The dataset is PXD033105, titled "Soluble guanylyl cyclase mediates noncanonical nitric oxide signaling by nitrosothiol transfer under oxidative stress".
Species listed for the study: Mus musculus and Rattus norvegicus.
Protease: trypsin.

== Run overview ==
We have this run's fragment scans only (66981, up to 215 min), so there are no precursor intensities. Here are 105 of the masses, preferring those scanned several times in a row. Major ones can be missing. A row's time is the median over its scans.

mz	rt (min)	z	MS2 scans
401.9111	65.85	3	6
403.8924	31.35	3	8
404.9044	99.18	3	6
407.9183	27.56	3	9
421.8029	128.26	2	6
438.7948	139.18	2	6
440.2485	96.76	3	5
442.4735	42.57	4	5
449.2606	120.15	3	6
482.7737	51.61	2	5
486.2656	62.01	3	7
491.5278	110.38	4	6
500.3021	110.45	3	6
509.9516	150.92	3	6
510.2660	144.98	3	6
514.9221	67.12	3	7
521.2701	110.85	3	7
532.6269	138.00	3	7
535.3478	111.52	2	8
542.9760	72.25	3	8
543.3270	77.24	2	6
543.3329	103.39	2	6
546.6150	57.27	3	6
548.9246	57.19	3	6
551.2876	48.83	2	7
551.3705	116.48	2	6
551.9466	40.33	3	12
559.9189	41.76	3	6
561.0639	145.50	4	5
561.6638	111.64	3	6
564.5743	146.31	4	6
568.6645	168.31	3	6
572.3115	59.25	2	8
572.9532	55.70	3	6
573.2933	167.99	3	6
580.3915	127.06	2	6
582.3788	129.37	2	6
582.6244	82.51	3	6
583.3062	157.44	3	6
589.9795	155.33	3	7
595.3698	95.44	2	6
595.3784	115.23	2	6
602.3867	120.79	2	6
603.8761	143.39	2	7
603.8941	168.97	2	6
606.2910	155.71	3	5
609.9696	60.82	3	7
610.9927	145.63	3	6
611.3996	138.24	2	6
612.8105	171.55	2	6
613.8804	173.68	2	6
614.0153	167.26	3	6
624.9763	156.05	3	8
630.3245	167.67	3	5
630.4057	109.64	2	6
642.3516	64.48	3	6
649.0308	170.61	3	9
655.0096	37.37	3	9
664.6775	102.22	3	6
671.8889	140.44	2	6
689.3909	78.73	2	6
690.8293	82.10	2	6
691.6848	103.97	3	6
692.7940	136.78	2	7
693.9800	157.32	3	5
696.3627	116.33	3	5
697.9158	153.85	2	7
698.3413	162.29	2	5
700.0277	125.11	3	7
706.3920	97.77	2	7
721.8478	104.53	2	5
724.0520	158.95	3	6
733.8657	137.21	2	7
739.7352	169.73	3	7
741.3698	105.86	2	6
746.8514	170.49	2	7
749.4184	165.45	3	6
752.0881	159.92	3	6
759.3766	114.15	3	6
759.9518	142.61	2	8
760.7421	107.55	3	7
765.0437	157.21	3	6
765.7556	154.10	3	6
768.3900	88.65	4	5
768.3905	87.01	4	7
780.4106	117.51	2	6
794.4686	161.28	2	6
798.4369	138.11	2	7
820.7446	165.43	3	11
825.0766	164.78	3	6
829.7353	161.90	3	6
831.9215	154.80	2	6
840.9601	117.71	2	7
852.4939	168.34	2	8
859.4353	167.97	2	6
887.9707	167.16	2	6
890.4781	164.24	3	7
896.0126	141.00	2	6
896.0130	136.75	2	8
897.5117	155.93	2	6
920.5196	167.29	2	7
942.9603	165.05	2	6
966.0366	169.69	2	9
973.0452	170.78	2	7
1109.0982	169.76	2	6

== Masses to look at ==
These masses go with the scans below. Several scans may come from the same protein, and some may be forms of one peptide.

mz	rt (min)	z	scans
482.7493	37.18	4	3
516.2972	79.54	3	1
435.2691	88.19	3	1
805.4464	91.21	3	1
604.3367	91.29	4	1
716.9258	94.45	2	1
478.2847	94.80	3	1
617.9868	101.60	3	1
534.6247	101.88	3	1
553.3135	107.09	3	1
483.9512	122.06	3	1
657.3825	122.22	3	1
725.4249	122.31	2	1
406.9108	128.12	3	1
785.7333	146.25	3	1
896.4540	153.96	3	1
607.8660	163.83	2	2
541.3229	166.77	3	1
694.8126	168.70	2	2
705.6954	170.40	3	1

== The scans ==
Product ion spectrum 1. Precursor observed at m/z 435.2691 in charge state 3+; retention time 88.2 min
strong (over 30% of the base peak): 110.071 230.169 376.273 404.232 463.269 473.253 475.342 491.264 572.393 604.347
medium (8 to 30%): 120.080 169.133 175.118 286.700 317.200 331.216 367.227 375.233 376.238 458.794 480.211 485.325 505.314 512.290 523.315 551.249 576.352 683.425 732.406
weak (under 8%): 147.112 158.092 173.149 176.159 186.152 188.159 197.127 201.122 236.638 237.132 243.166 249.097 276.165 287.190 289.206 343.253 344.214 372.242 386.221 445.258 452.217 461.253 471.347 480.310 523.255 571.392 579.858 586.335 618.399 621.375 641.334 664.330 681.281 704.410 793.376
Assigned peaks: 230.17 cleaved tag, 491.26 b(3), 572.39 y(3), 376.27 y(1), 604.35 b(4), 473.25 b(3)-H2O, 463.27 a(3), 404.23 b(2), 475.34 y(2), 576.35 a(4), 317.20 b(1), 376.24 a(2), 683.43 y(4)-NH3, 286.70 y(3)++, 169.13 internal PV-CO, 732.41 b(5), 289.21 a(1), 386.22 b(2)-H2O, 586.34 b(4)-H2O, 197.13 internal PV, 704.41 a(5), 201.12 internal SL
Putative IDs:
1. [+229.1629]-SSSLQPVK[+229.1629]	confident, 99%
From: Protein jagged-1 (Jag1, Q63722, Rattus norvegicus)

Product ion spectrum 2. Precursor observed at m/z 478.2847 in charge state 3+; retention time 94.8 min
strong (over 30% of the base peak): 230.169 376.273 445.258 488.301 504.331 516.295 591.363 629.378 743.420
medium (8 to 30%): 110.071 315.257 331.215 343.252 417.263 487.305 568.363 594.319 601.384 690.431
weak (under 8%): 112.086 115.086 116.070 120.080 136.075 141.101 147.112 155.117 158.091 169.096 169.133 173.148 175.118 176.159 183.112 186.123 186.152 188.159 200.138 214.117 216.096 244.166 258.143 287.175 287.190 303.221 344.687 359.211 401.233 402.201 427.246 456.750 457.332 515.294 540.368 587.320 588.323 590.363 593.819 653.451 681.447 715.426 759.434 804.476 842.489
Assigned peaks: 516.30 b(3), 230.17 cleaved tag, 743.42 b(5), 591.36 y(3), 445.26 b(2), 376.27 y(1), 488.30 a(3), 629.38 b(4), 504.33 y(2), 331.22 b(1), 487.31 y(2)-NH3, 417.26 a(2), 690.43 y(4), 601.38 a(4), 186.12 internal NV-CO, 715.43 a(5), 303.22 a(1), 842.49 b(6), 804.48 y(5), 216.10 internal SQ, 214.12 internal NV, 427.25 b(2)-H2O
Putative IDs:
1. [+229.1629]-TNALNVSQK[+229.1629]	confident, 99%
From: BRISC and BRCA1-A complex member 1 (Babam1, Q5XIJ6, Rattus norvegicus)

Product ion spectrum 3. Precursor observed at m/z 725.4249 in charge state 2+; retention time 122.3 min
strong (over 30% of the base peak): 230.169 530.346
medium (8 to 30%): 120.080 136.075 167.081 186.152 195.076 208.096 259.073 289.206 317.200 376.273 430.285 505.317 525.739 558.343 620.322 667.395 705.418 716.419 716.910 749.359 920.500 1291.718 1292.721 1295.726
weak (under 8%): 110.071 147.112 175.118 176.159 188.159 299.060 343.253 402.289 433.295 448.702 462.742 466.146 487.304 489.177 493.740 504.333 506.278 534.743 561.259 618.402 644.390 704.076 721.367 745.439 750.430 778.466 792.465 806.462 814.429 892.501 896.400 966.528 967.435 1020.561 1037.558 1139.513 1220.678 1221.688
Assigned peaks: 230.17 cleaved tag, 530.35 y(3), 376.27 y(1), 120.08 F immonium, 317.20 b(1), 558.34 b(3), 430.29 b(2), 716.91 prec-NH3++, 920.50 b(6), 705.42 b(4), 716.42 prec-H2O++, 289.21 a(1), 644.39 y(4), 402.29 a(2), 892.50 y(6), 1020.56 y(7), 745.44 y(5), 806.46 b(5), 778.47 a(5), 433.30 y(2)
Putative IDs:
1. [+229.1629]-SLQFTNPGK[+229.1629]	confident, 99%
From: ARL14 effector protein (Arl14ep, Q5FVK8, Rattus norvegicus)

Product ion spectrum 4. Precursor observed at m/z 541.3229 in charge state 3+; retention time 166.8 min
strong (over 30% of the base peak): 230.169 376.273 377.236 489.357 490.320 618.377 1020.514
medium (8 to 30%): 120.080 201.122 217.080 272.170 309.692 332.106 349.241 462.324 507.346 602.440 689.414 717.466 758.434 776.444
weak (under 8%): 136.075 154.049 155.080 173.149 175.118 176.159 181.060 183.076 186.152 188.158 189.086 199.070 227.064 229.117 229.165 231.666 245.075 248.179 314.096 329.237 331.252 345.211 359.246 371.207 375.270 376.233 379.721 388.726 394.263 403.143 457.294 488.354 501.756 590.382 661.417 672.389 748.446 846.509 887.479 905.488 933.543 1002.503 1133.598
Assigned peaks: 376.27 y(1), 489.36 y(2), 230.17 cleaved tag, 377.24 b(1), 618.38 b(3), 1020.51 b(7), 490.32 b(2), 689.41 b(4), 349.24 a(1), 717.47 y(4), 602.44 y(3), 120.08 F immonium, 462.32 a(2), 776.44 b(5), 332.11 internal SED, 201.12 internal DL-CO, 217.08 internal SE, 758.43 b(5)-H2O, 199.07 internal SE-H2O, 590.38 a(3), 245.08 internal ED, 189.09 internal SE-CO, 846.51 y(5), 227.06 internal ED-H2O, 661.42 a(4), 1133.60 b(8), 905.49 b(6), 359.25 y(1)-NH3, 314.10 internal SED-H2O, 403.14 internal ASED, 933.54 y(6), 672.39 b(4)-NH3, 887.48 b(6)-H2O, 1002.50 b(7)-H2O, 748.45 a(5), 229.12 internal DL
Putative IDs:
1. [+229.1629]-FLQASEDLLK[+229.1629]	possible, 50%
2. [+229.1629]-FIQASEDLLK[+229.1629]	possible, 50%
Mass alone cannot separate the I and L versions.
From: Nucleoside diphosphate kinase A (Nme1, Q05982, Rattus norvegicus)

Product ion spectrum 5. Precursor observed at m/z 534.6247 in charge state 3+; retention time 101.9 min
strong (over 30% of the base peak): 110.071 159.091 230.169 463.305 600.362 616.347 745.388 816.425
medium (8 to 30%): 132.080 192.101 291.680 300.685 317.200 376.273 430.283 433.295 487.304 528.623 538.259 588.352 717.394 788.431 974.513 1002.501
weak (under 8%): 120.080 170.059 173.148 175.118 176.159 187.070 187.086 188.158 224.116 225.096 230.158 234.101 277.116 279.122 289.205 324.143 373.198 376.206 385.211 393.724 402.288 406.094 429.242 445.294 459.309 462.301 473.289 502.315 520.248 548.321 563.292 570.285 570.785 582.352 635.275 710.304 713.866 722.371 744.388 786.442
Assigned peaks: 463.31 y(2), 159.09 W immonium, 110.07 H immonium, 816.43 b(6), 745.39 b(5), 230.17 cleaved tag, 600.36 y(3), 616.35 b(4), 300.69 y(3)++, 317.20 b(1), 376.27 y(1), 291.68 y(3)-H2O++, 1002.50 b(7), 588.35 a(4), 487.30 b(3), 717.39 a(5), 430.28 b(2), 788.43 a(6), 974.51 a(7), 528.62 prec-H2O+++, 402.29 a(2), 225.10 internal HS, 289.21 a(1), 385.21 y(4)-NH3++, 393.72 y(4)++, 445.29 y(2)-H2O, 786.44 y(4), 324.14 internal WH, 187.07 internal GE, 582.35 y(3)-H2O, 429.24 y(5)++, 570.79 b(8)++ isotope, 570.29 b(8)++, 459.31 a(3)
Putative IDs:
1. [+229.1629]-SLGEEAWHSK[+229.1629]	confident, 99%
From: Neural cell adhesion molecule 1 (Ncam1, P13596, Rattus norvegicus)

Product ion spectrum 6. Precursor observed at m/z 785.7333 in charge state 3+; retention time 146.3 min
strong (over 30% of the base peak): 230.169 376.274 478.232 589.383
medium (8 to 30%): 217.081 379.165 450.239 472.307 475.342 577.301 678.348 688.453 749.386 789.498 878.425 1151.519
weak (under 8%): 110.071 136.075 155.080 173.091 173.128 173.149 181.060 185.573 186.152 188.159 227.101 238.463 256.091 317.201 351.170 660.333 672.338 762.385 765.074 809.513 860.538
Assigned peaks: 230.17 cleaved tag, 376.27 y(1), 589.38 y(3), 478.23 b(2), 379.17 b(1), 577.30 b(3), 878.43 b(6), 789.50 y(5), 678.35 b(4), 688.45 y(4), 475.34 y(2), 450.24 a(2), 749.39 b(5), 217.08 internal SE, 1151.52 b(9), 660.33 b(4)-H2O, 860.54 y(6), 351.17 a(1), 173.09 internal TA, 155.08 internal TA-H2O
Putative IDs:
1. [+229.1629]-C[+45.9877]VVTAEDGTQSEATVNVK[+229.1629]	confident, 99%
From: Neural cell adhesion molecule 1 (Ncam1, P13596, Rattus norvegicus)

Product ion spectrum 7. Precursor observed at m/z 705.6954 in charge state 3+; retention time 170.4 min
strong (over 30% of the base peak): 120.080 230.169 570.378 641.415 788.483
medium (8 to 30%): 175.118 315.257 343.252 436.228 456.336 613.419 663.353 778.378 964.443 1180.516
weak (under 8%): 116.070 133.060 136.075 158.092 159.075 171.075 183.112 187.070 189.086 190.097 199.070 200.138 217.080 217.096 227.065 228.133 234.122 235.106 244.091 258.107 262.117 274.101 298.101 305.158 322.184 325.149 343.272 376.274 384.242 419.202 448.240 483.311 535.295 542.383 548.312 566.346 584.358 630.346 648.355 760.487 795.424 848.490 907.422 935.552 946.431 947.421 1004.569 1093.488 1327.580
Assigned peaks: 120.08 F immonium, 641.42 b(4), 570.38 b(3), 230.17 cleaved tag, 788.48 b(5), 343.25 b(1), 964.44 y(8), 456.34 b(2), 315.26 a(1), 778.38 y(6), 175.12 y(1), 663.35 y(5), 1180.52 y(10), 436.23 y(3), 613.42 a(4), 760.49 a(5), 244.09 internal DQ, 535.30 y(4), 187.07 internal EG, 322.18 y(2), 935.55 b(6), 1093.49 y(9), 217.08 internal SE, 217.10 internal FS-H2O, 158.09 y(1)-NH3, 419.20 y(3)-NH3, 907.42 y(7), 189.09 internal SE-CO, 542.38 a(3), 1327.58 y(11), 234.12 internal NF-CO, 199.07 internal SE-H2O, 274.10 internal SEG, 305.16 y(2)-NH3, 159.08 internal EG-CO, 262.12 internal NF, 1004.57 b(7)-H2O, 947.42 y(8)-NH3, 946.43 y(8)-H2O, 228.13 internal IN, 200.14 internal IN-CO, 235.11 internal FS
Putative IDs:
1. [+229.1629]-IINAFFSEGEDQVNFR	confident, 99%
From: Calcineurin B homologous protein 1 (Chp1, P61023, Rattus norvegicus)

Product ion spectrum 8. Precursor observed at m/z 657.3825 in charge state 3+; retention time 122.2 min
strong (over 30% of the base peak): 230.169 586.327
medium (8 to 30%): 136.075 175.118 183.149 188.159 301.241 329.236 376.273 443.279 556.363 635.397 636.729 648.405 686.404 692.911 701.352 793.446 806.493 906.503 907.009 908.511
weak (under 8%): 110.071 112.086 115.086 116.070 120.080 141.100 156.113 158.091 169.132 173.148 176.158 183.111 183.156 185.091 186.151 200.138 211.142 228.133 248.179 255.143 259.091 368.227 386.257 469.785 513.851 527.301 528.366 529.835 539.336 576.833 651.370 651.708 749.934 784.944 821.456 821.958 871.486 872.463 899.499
Assigned peaks: 230.17 cleaved tag, 586.33 y(6), 175.12 y(1), 692.91 b(8)++, 635.40 b(7)++, 443.28 b(2), 793.45 b(11)++, 329.24 b(1), 301.24 a(1), 556.36 b(3), 701.35 y(7), 539.34 b(3)-NH3, 368.23 y(3)-NH3, 528.37 a(3), 651.71 prec-NH3+++, 821.96 y(13)++ isotope, 821.46 y(13)++, 749.93 b(10)++, 158.09 y(1)-NH3, 513.85 b(5)++, 112.09 R-NH3 immonium, 228.13 y(4)-NH3++
Putative IDs:
1. [+229.1629]-VNLIK[+229.1629]QDDGGSPIR	confident, 99%
From: Neural cell adhesion molecule 1 (Ncam1, P13596, Rattus norvegicus)

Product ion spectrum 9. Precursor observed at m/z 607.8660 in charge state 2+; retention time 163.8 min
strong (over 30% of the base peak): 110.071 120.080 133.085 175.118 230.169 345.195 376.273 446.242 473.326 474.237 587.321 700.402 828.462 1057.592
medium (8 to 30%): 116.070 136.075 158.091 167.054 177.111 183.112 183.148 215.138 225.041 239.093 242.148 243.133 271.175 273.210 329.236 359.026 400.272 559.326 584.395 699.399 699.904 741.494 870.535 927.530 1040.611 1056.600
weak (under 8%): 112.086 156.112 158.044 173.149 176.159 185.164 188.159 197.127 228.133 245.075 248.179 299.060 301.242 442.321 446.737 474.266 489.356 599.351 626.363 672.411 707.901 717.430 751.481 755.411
Assigned peaks: 230.17 cleaved tag, 474.24 b(2), 175.12 y(1), 587.32 b(3), 345.20 b(1), 700.40 b(4), 828.46 b(5), 446.24 a(2), 559.33 a(3), 870.54 y(7), 242.15 internal LQ, 927.53 b(6), 158.09 y(1)-NH3, 271.18 y(2)-NH3, 215.14 internal EL-CO, 1040.61 b(7), 741.49 y(6), 243.13 internal EL, 672.41 a(4), 599.35 prec-NH3++, 112.09 R-NH3 immonium, 228.13 internal QV
Putative IDs:
1. [+229.1629]-DELLQVLR	confident, 99%
From: Calcineurin B homologous protein 1 (Chp1, P61023, Rattus norvegicus)

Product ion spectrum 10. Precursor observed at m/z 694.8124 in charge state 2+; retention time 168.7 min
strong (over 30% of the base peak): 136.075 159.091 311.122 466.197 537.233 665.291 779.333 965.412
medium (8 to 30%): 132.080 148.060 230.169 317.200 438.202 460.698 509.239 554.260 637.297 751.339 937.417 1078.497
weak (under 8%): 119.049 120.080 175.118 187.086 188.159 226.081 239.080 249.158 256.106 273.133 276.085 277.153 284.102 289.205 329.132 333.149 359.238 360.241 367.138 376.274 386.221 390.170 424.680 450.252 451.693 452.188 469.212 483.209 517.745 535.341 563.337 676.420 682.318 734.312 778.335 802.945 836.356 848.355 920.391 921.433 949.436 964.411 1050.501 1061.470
Assigned peaks: 779.33 b(5), 159.09 W immonium, 136.08 Y immonium, 965.41 b(6), 665.29 b(4), 537.23 b(3), 311.12 y(2), 466.20 b(2), 230.17 cleaved tag, 317.20 b(1), 509.24 a(3), 937.42 a(6), 637.30 a(4), 1078.50 b(7), 438.20 a(2), 148.06 y(1), 751.34 a(5), 289.21 a(1), 249.16 internal IY-CO, 1050.50 a(7), 1061.47 b(7)-NH3, 277.15 internal IY
Putative IDs:
1. [+229.1629]-SC[+45.9877]AQNWIYE	confident, 99%
From: Nucleoside diphosphate kinase A (Nme1, Q05982, Rattus norvegicus)

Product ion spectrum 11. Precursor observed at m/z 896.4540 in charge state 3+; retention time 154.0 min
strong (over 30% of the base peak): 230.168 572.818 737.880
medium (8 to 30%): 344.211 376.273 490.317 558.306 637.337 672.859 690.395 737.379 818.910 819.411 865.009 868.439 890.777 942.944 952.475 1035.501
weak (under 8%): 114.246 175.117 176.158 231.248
Assigned peaks: 230.17 cleaved tag, 572.82 b(6)++, 737.88 b(9)++ isotope, 690.40 y(4), 952.48 y(6), 942.94 b(12)++, 737.38 b(9)++, 558.31 b(3), 490.32 y(2), 868.44 b(11)++, 890.78 prec-NH3+++, 819.41 b(10)++ isotope, 637.34 b(7)++, 818.91 b(10)++, 344.21 b(1), 672.86 b(8)++, 376.27 y(1)
Putative IDs:
1. [+229.1629]-NVDK[+229.1629]NDEAEYVC[+45.9877]IAENK[+229.1629]	confident, 99%
From: Neural cell adhesion molecule 1 (Ncam1, P13596, Rattus norvegicus)

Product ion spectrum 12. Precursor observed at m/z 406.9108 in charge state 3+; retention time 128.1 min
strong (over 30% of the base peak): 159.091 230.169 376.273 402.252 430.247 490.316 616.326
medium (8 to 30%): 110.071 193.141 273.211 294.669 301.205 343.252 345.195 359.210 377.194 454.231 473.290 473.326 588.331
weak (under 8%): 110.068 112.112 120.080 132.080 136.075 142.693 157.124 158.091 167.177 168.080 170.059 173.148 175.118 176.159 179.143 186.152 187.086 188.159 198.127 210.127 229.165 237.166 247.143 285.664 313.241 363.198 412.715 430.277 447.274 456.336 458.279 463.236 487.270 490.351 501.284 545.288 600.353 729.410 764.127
Assigned peaks: no ion series assigned
Putative IDs: not identified

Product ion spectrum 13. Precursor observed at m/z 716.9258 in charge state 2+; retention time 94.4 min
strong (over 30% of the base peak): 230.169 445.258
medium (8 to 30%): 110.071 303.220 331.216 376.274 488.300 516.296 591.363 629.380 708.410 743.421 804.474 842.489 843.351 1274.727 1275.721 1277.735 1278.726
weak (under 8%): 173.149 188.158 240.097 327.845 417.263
Same neutral mass as scan 2, in a different charge state and at about the same time. Shared peaks include that scan's b(2), b(3), b(4), b(5), b(6), y(1), y(3) and y(5).
Assigned peaks: 230.17 cleaved tag, 445.26 b(2), 516.30 b(3), 376.27 y(1), 331.22 b(1), 743.42 b(5), 708.41 prec-NH3++, 488.30 a(3), 303.22 a(1), 591.36 y(3), 842.49 b(6), 629.38 b(4), 804.47 y(5), 417.26 a(2)
Putative IDs:
1. [+229.1629]-TNALNVSQK[+229.1629]	confident, 99%
From: BRISC and BRCA1-A complex member 1 (Babam1, Q5XIJ6, Rattus norvegicus)

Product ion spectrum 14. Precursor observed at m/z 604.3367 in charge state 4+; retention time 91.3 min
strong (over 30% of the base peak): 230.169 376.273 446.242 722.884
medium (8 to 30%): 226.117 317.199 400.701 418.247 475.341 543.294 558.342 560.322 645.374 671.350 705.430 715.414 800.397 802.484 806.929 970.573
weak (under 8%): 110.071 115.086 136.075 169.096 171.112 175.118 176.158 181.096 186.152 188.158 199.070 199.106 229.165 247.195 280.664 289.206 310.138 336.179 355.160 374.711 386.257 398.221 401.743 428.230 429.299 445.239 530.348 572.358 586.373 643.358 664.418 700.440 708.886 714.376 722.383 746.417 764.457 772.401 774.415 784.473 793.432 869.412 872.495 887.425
Assigned peaks: 230.17 cleaved tag, 446.24 b(2), 376.27 y(1), 722.88 b(9)++, 475.34 y(2), 671.35 b(4), 802.48 y(5), 418.25 a(2), 970.57 y(7), 806.93 b(11)++, 317.20 b(1), 705.43 y(4), 558.34 internal EAK[+229.1629], 645.37 internal SEAK[+229.1629], 800.40 b(5), 226.12 internal PQ, 543.29 b(3), 429.30 internal AK[+229.1629], 181.10 internal PT-H2O, 764.46 y(10)++, 171.11 internal PT-CO, 169.10 internal PA, 664.42 y(8)++, 784.47 y(5)-H2O, 401.74 y(5)++, 289.21 a(1), 428.23 b(2)-H2O, 643.36 a(4), 887.43 b(6), 872.50 y(12)++, 714.38 b(9)-NH3++, 586.37 y(3)-H2O, 199.11 internal PT, 772.40 a(5), 869.41 b(6)-H2O, 355.16 internal EPQ
Putative IDs:
1. [+229.1629]-SEPQESEAK[+229.1629]PAPTEVK[+229.1629]	confident, 99%
From: Neural cell adhesion molecule 1 (Ncam1, P13596, Rattus norvegicus)

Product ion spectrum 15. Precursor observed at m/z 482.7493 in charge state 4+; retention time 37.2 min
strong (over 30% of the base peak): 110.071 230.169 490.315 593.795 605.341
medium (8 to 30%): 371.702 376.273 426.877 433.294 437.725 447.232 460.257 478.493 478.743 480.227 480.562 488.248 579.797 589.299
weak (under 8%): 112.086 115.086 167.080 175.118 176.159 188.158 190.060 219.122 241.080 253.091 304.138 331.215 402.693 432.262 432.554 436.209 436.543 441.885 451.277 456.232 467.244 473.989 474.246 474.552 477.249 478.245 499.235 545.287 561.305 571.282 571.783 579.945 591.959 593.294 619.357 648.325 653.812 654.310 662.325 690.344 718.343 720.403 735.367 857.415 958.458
Assigned peaks: 110.07 H immonium, 593.80 b(8)++, 490.32 y(3), 230.17 cleaved tag, 605.34 y(4), 589.30 b(3), 478.49 prec-NH3++++, 433.29 y(2), 478.74 prec-NH3++++ isotope, 460.26 b(2), 376.27 y(1), 480.56 b(10)+++ isotope, 480.23 b(10)+++, 371.70 y(5)++, 447.23 y(10)+++, 437.73 b(5)++, 488.25 b(6)++, 331.22 b(1), 499.24 b(11)+++, 432.26 a(2), 253.09 internal HD, 561.31 a(3), 857.42 b(5)-NH3, 477.25 y(7)++, 112.09 R-NH3 immonium, 662.33 b(9)++, 654.31 b(9)-NH3++ isotope, 441.89 b(9)+++, 690.34 a(4), 653.81 b(9)-NH3++, 478.25 prec-H2O++++, 718.34 b(4), 958.46 b(6)-NH3
Putative IDs:
1. [+229.1629]-TEEERTPNHDGGK[+229.1629]	confident, 99%
From: Neural cell adhesion molecule 1 (Ncam1, P13596, Rattus norvegicus)

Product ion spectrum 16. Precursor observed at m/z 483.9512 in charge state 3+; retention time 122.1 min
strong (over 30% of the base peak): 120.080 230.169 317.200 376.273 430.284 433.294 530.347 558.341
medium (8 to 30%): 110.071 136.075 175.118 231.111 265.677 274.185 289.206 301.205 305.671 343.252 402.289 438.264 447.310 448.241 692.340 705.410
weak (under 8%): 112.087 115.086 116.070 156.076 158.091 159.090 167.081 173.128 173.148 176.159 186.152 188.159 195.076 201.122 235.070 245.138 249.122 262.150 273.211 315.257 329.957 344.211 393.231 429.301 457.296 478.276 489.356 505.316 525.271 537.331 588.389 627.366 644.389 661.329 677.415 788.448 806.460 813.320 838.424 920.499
Same neutral mass as scan 3, in a different charge state and at about the same time. Shared peaks include scan 3's b(3), b(4), b(5), b(6), y(1), y(2), y(3) and y(4).
Assigned peaks: 230.17 cleaved tag, 120.08 F immonium, 530.35 y(3), 558.34 b(3), 433.29 y(2), 376.27 y(1), 317.20 b(1), 430.28 b(2), 265.68 y(3)++, 705.41 b(4), 402.29 a(2), 289.21 a(1), 231.11 internal FT-H2O, 806.46 b(5), 644.39 y(4), 788.45 b(5)-H2O, 677.42 a(4), 920.50 b(6), 478.28 prec-NH3+++, 249.12 internal FT, 627.37 y(4)-NH3
Putative IDs:
1. [+229.1629]-SLQFTNPGK[+229.1629]	confident, 99%
From: ARL14 effector protein (Arl14ep, Q5FVK8, Rattus norvegicus)

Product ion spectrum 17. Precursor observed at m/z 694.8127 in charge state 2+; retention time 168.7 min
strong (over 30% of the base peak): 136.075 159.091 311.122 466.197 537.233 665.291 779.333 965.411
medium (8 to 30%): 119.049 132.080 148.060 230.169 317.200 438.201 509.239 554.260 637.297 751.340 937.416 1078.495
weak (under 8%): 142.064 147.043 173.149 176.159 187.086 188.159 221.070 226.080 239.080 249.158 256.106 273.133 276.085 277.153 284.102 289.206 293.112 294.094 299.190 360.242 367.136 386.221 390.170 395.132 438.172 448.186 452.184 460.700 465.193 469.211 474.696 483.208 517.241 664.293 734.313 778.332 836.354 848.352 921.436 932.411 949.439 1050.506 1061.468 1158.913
The same precursor as scan 10 and at about the same time. Recurring here: scan 10's b(2), b(3), b(4), b(5), b(6), b(7), y(1) and y(2).
Assigned peaks: 159.09 W immonium, 779.33 b(5), 136.08 Y immonium, 665.29 b(4), 965.41 b(6), 466.20 b(2), 537.23 b(3), 311.12 y(2), 230.17 cleaved tag, 317.20 b(1), 509.24 a(3), 937.42 a(6), 438.20 a(2), 637.30 a(4), 1078.50 b(7), 751.34 a(5), 148.06 y(1), 289.21 a(1), 249.16 internal IY-CO, 448.19 b(2)-H2O, 277.15 internal IY, 1050.51 a(7), 1061.47 b(7)-NH3, 293.11 y(2)-H2O
Putative IDs:
1. [+229.1629]-SC[+45.9877]AQNWIYE	confident, 99%
From: Nucleoside diphosphate kinase A (Nme1, Q05982, Rattus norvegicus)

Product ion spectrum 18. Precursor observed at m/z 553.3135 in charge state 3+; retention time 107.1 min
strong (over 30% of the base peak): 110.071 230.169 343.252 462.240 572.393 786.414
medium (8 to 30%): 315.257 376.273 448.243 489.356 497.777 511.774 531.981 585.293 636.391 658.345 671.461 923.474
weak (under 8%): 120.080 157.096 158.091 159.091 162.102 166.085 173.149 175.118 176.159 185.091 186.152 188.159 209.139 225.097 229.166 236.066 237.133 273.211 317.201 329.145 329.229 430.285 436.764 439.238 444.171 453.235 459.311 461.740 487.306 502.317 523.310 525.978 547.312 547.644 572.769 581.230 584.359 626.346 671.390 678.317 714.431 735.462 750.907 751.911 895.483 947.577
Assigned peaks: 230.17 cleaved tag, 110.07 H immonium, 786.41 b(6), 572.39 y(3)-CH4SO, 343.25 b(1), 462.24 b(7)++, 315.26 a(1), 376.27 y(1), 531.98 prec-CH4SO+++, 489.36 y(2), 636.39 y(3), 671.46 y(4)-CH4SO, 511.77 b(8)++, 923.47 b(7), 658.35 y(10)++, 585.29 b(9)++, 547.64 prec-NH3+++, 626.35 y(10)-CH4SO++, 547.31 prec-H2O+++, 209.14 internal HV-CO, 444.17 internal PSGSD, 671.39 b(5), 735.46 y(4), 584.36 b(4), 436.76 y(5)++, 237.13 internal HV, 185.09 internal PS, 157.10 internal PS-CO, 581.23 internal PSGSDH, 453.24 b(7)-H2O++, 329.15 internal PSGS, 895.48 a(7)
Putative IDs:
1. [+229.1629]-LPSGSDHVM[+15.9949]LK[+229.1629]	confident, 99%
From: Neural cell adhesion molecule 1 (Ncam1, P13596, Rattus norvegicus)

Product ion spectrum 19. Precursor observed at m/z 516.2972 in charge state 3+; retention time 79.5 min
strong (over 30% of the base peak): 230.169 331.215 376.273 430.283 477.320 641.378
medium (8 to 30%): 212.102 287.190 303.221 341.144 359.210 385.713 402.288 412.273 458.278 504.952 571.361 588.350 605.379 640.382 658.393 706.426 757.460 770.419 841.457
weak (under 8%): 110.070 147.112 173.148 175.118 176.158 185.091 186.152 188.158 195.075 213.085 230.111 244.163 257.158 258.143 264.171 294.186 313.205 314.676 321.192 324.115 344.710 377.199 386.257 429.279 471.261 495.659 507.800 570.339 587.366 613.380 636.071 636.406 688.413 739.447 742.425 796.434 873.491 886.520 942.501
Assigned peaks: 430.28 b(2), 230.17 cleaved tag, 331.22 b(1), 477.32 y(2), 641.38 b(4), 376.27 y(1), 770.42 b(5), 605.38 y(3), 706.43 y(4), 402.29 a(2), 212.10 internal PN, 303.22 a(1), 841.46 b(6), 588.35 y(3)-NH3, 341.14 internal PNE, 412.27 b(2)-H2O, 230.11 internal TQ, 294.19 y(3)-H2O++, 742.43 a(5), 688.41 y(4)-H2O, 587.37 y(3)-H2O, 613.38 a(4), 942.50 b(7), 344.71 y(4)-H2O++
Putative IDs:
1. [+229.1629]-TVPNEATQTK[+229.1629]	confident, 99%
From: Neural cell adhesion molecule 1 (Ncam1, P13596, Rattus norvegicus)

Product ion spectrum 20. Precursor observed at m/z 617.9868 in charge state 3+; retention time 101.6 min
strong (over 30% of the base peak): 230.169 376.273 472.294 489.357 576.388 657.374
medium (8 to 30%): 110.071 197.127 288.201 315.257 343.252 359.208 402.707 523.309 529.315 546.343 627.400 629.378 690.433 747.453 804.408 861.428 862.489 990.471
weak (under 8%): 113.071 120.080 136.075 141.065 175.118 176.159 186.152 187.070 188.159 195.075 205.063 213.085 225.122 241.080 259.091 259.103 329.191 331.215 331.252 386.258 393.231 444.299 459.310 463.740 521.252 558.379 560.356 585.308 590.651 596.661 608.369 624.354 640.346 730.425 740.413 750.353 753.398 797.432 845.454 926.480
Assigned peaks: 376.27 y(1), 230.17 cleaved tag, 657.37 b(4), 489.36 y(2), 472.29 b(2), 576.39 y(3), 343.25 b(1), 529.32 b(3), 629.38 a(4), 315.26 a(1), 804.41 b(5), 747.45 y(5), 690.43 y(4), 861.43 b(6), 990.47 b(7), 730.43 y(5)-NH3, 187.07 internal EG, 845.45 y(6)-NH3, 444.30 a(2), 740.41 b(5)-CH4SO, 926.48 prec++, 205.06 internal M[+15.9949]G, 558.38 y(3)-H2O, 797.43 b(6)-CH4SO, 640.35 b(4)-NH3, 259.10 internal GNS
Putative IDs:
1. [+229.1629]-LEGQM[+15.9949]GEDGNSIK[+229.1629]	confident, 99%
From: Neural cell adhesion molecule 1 (Ncam1, P13596, Rattus norvegicus)

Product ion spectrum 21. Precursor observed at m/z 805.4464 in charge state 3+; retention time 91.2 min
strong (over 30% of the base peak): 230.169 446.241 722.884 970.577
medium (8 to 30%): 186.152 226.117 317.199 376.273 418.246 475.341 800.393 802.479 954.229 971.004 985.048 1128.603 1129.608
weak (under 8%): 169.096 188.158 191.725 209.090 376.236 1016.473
The same neutral mass as scan 14, at another charge and at about the same time. The peaks in common include that scan's b(1), b(2), b(5), b(9)++, y(1), y(2), y(5) and y(7).
Assigned peaks: 230.17 cleaved tag, 722.88 b(9)++, 970.58 y(7), 446.24 b(2), 376.27 y(1), 985.05 y(14)++, 418.25 a(2), 317.20 b(1), 475.34 y(2), 802.48 y(5), 226.12 internal PQ, 800.39 b(5), 1016.47 b(7), 169.10 internal PA
Putative IDs:
1. [+229.1629]-SEPQESEAK[+229.1629]PAPTEVK[+229.1629]	confident, 99%
From: Neural cell adhesion molecule 1 (Ncam1, P13596, Rattus norvegicus)

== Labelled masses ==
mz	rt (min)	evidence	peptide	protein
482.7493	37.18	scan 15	[+229.1629]-TEEERTPNHDGGK[+229.1629]	Ncam1
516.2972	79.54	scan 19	[+229.1629]-TVPNEATQTK[+229.1629]	Ncam1
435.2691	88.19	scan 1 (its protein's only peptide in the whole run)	[+229.1629]-SSSLQPVK[+229.1629]	Jag1 (rests on one peptide)
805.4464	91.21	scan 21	[+229.1629]-SEPQESEAK[+229.1629]PAPTEVK[+229.1629]	Ncam1
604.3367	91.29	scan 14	[+229.1629]-SEPQESEAK[+229.1629]PAPTEVK[+229.1629]	Ncam1
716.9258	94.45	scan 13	[+229.1629]-TNALNVSQK[+229.1629]	Babam1
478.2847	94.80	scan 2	[+229.1629]-TNALNVSQK[+229.1629]	Babam1
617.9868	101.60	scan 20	[+229.1629]-LEGQM[+15.9949]GEDGNSIK[+229.1629]	Ncam1
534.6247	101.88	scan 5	[+229.1629]-SLGEEAWHSK[+229.1629]	Ncam1
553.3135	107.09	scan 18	[+229.1629]-LPSGSDHVM[+15.9949]LK[+229.1629]	Ncam1
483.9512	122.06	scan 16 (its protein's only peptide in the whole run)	[+229.1629]-SLQFTNPGK[+229.1629]	Arl14ep (rests on one peptide)
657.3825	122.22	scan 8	[+229.1629]-VNLIK[+229.1629]QDDGGSPIR	Ncam1
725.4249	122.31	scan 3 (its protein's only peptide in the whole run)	[+229.1629]-SLQFTNPGK[+229.1629]	Arl14ep (rests on one peptide)
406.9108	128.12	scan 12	unknown	-
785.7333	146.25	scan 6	[+229.1629]-C[+45.9877]VVTAEDGTQSEATVNVK[+229.1629]	Ncam1
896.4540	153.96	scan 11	[+229.1629]-NVDK[+229.1629]NDEAEYVC[+45.9877]IAENK[+229.1629]	Ncam1
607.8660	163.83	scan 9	[+229.1629]-DELLQVLR	Chp1
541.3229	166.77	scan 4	[+229.1629]-FLQASEDLLK[+229.1629] (I or L uncertain)	Nme1
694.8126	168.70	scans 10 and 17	[+229.1629]-SC[+45.9877]AQNWIYE	Nme1
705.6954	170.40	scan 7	[+229.1629]-IINAFFSEGEDQVNFR	Chp1

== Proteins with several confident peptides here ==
- Scans 4, 10 and 17: 2 peptides of Nucleoside diphosphate kinase A (Nme1, Q05982, Rattus norvegicus). These scans cover residues 40-49 and 144-152 of its 152 residues.
- Scans 5, 6, 8, 11, 14, 15, 18, 19, 20 and 21: 9 peptides of Neural cell adhesion molecule 1 (Ncam1, P13596, Rattus norvegicus). These scans cover residues 96-113, 277-293, 550-559, 617-643, 662-672, 793-805 and 827-852 of its 858 residues.
- Scans 7 and 9: 2 peptides of Calcineurin B homologous protein 1 (Chp1, P61023, Rattus norvegicus). These scans cover residues 66-81 and 133-140 of its 195 residues.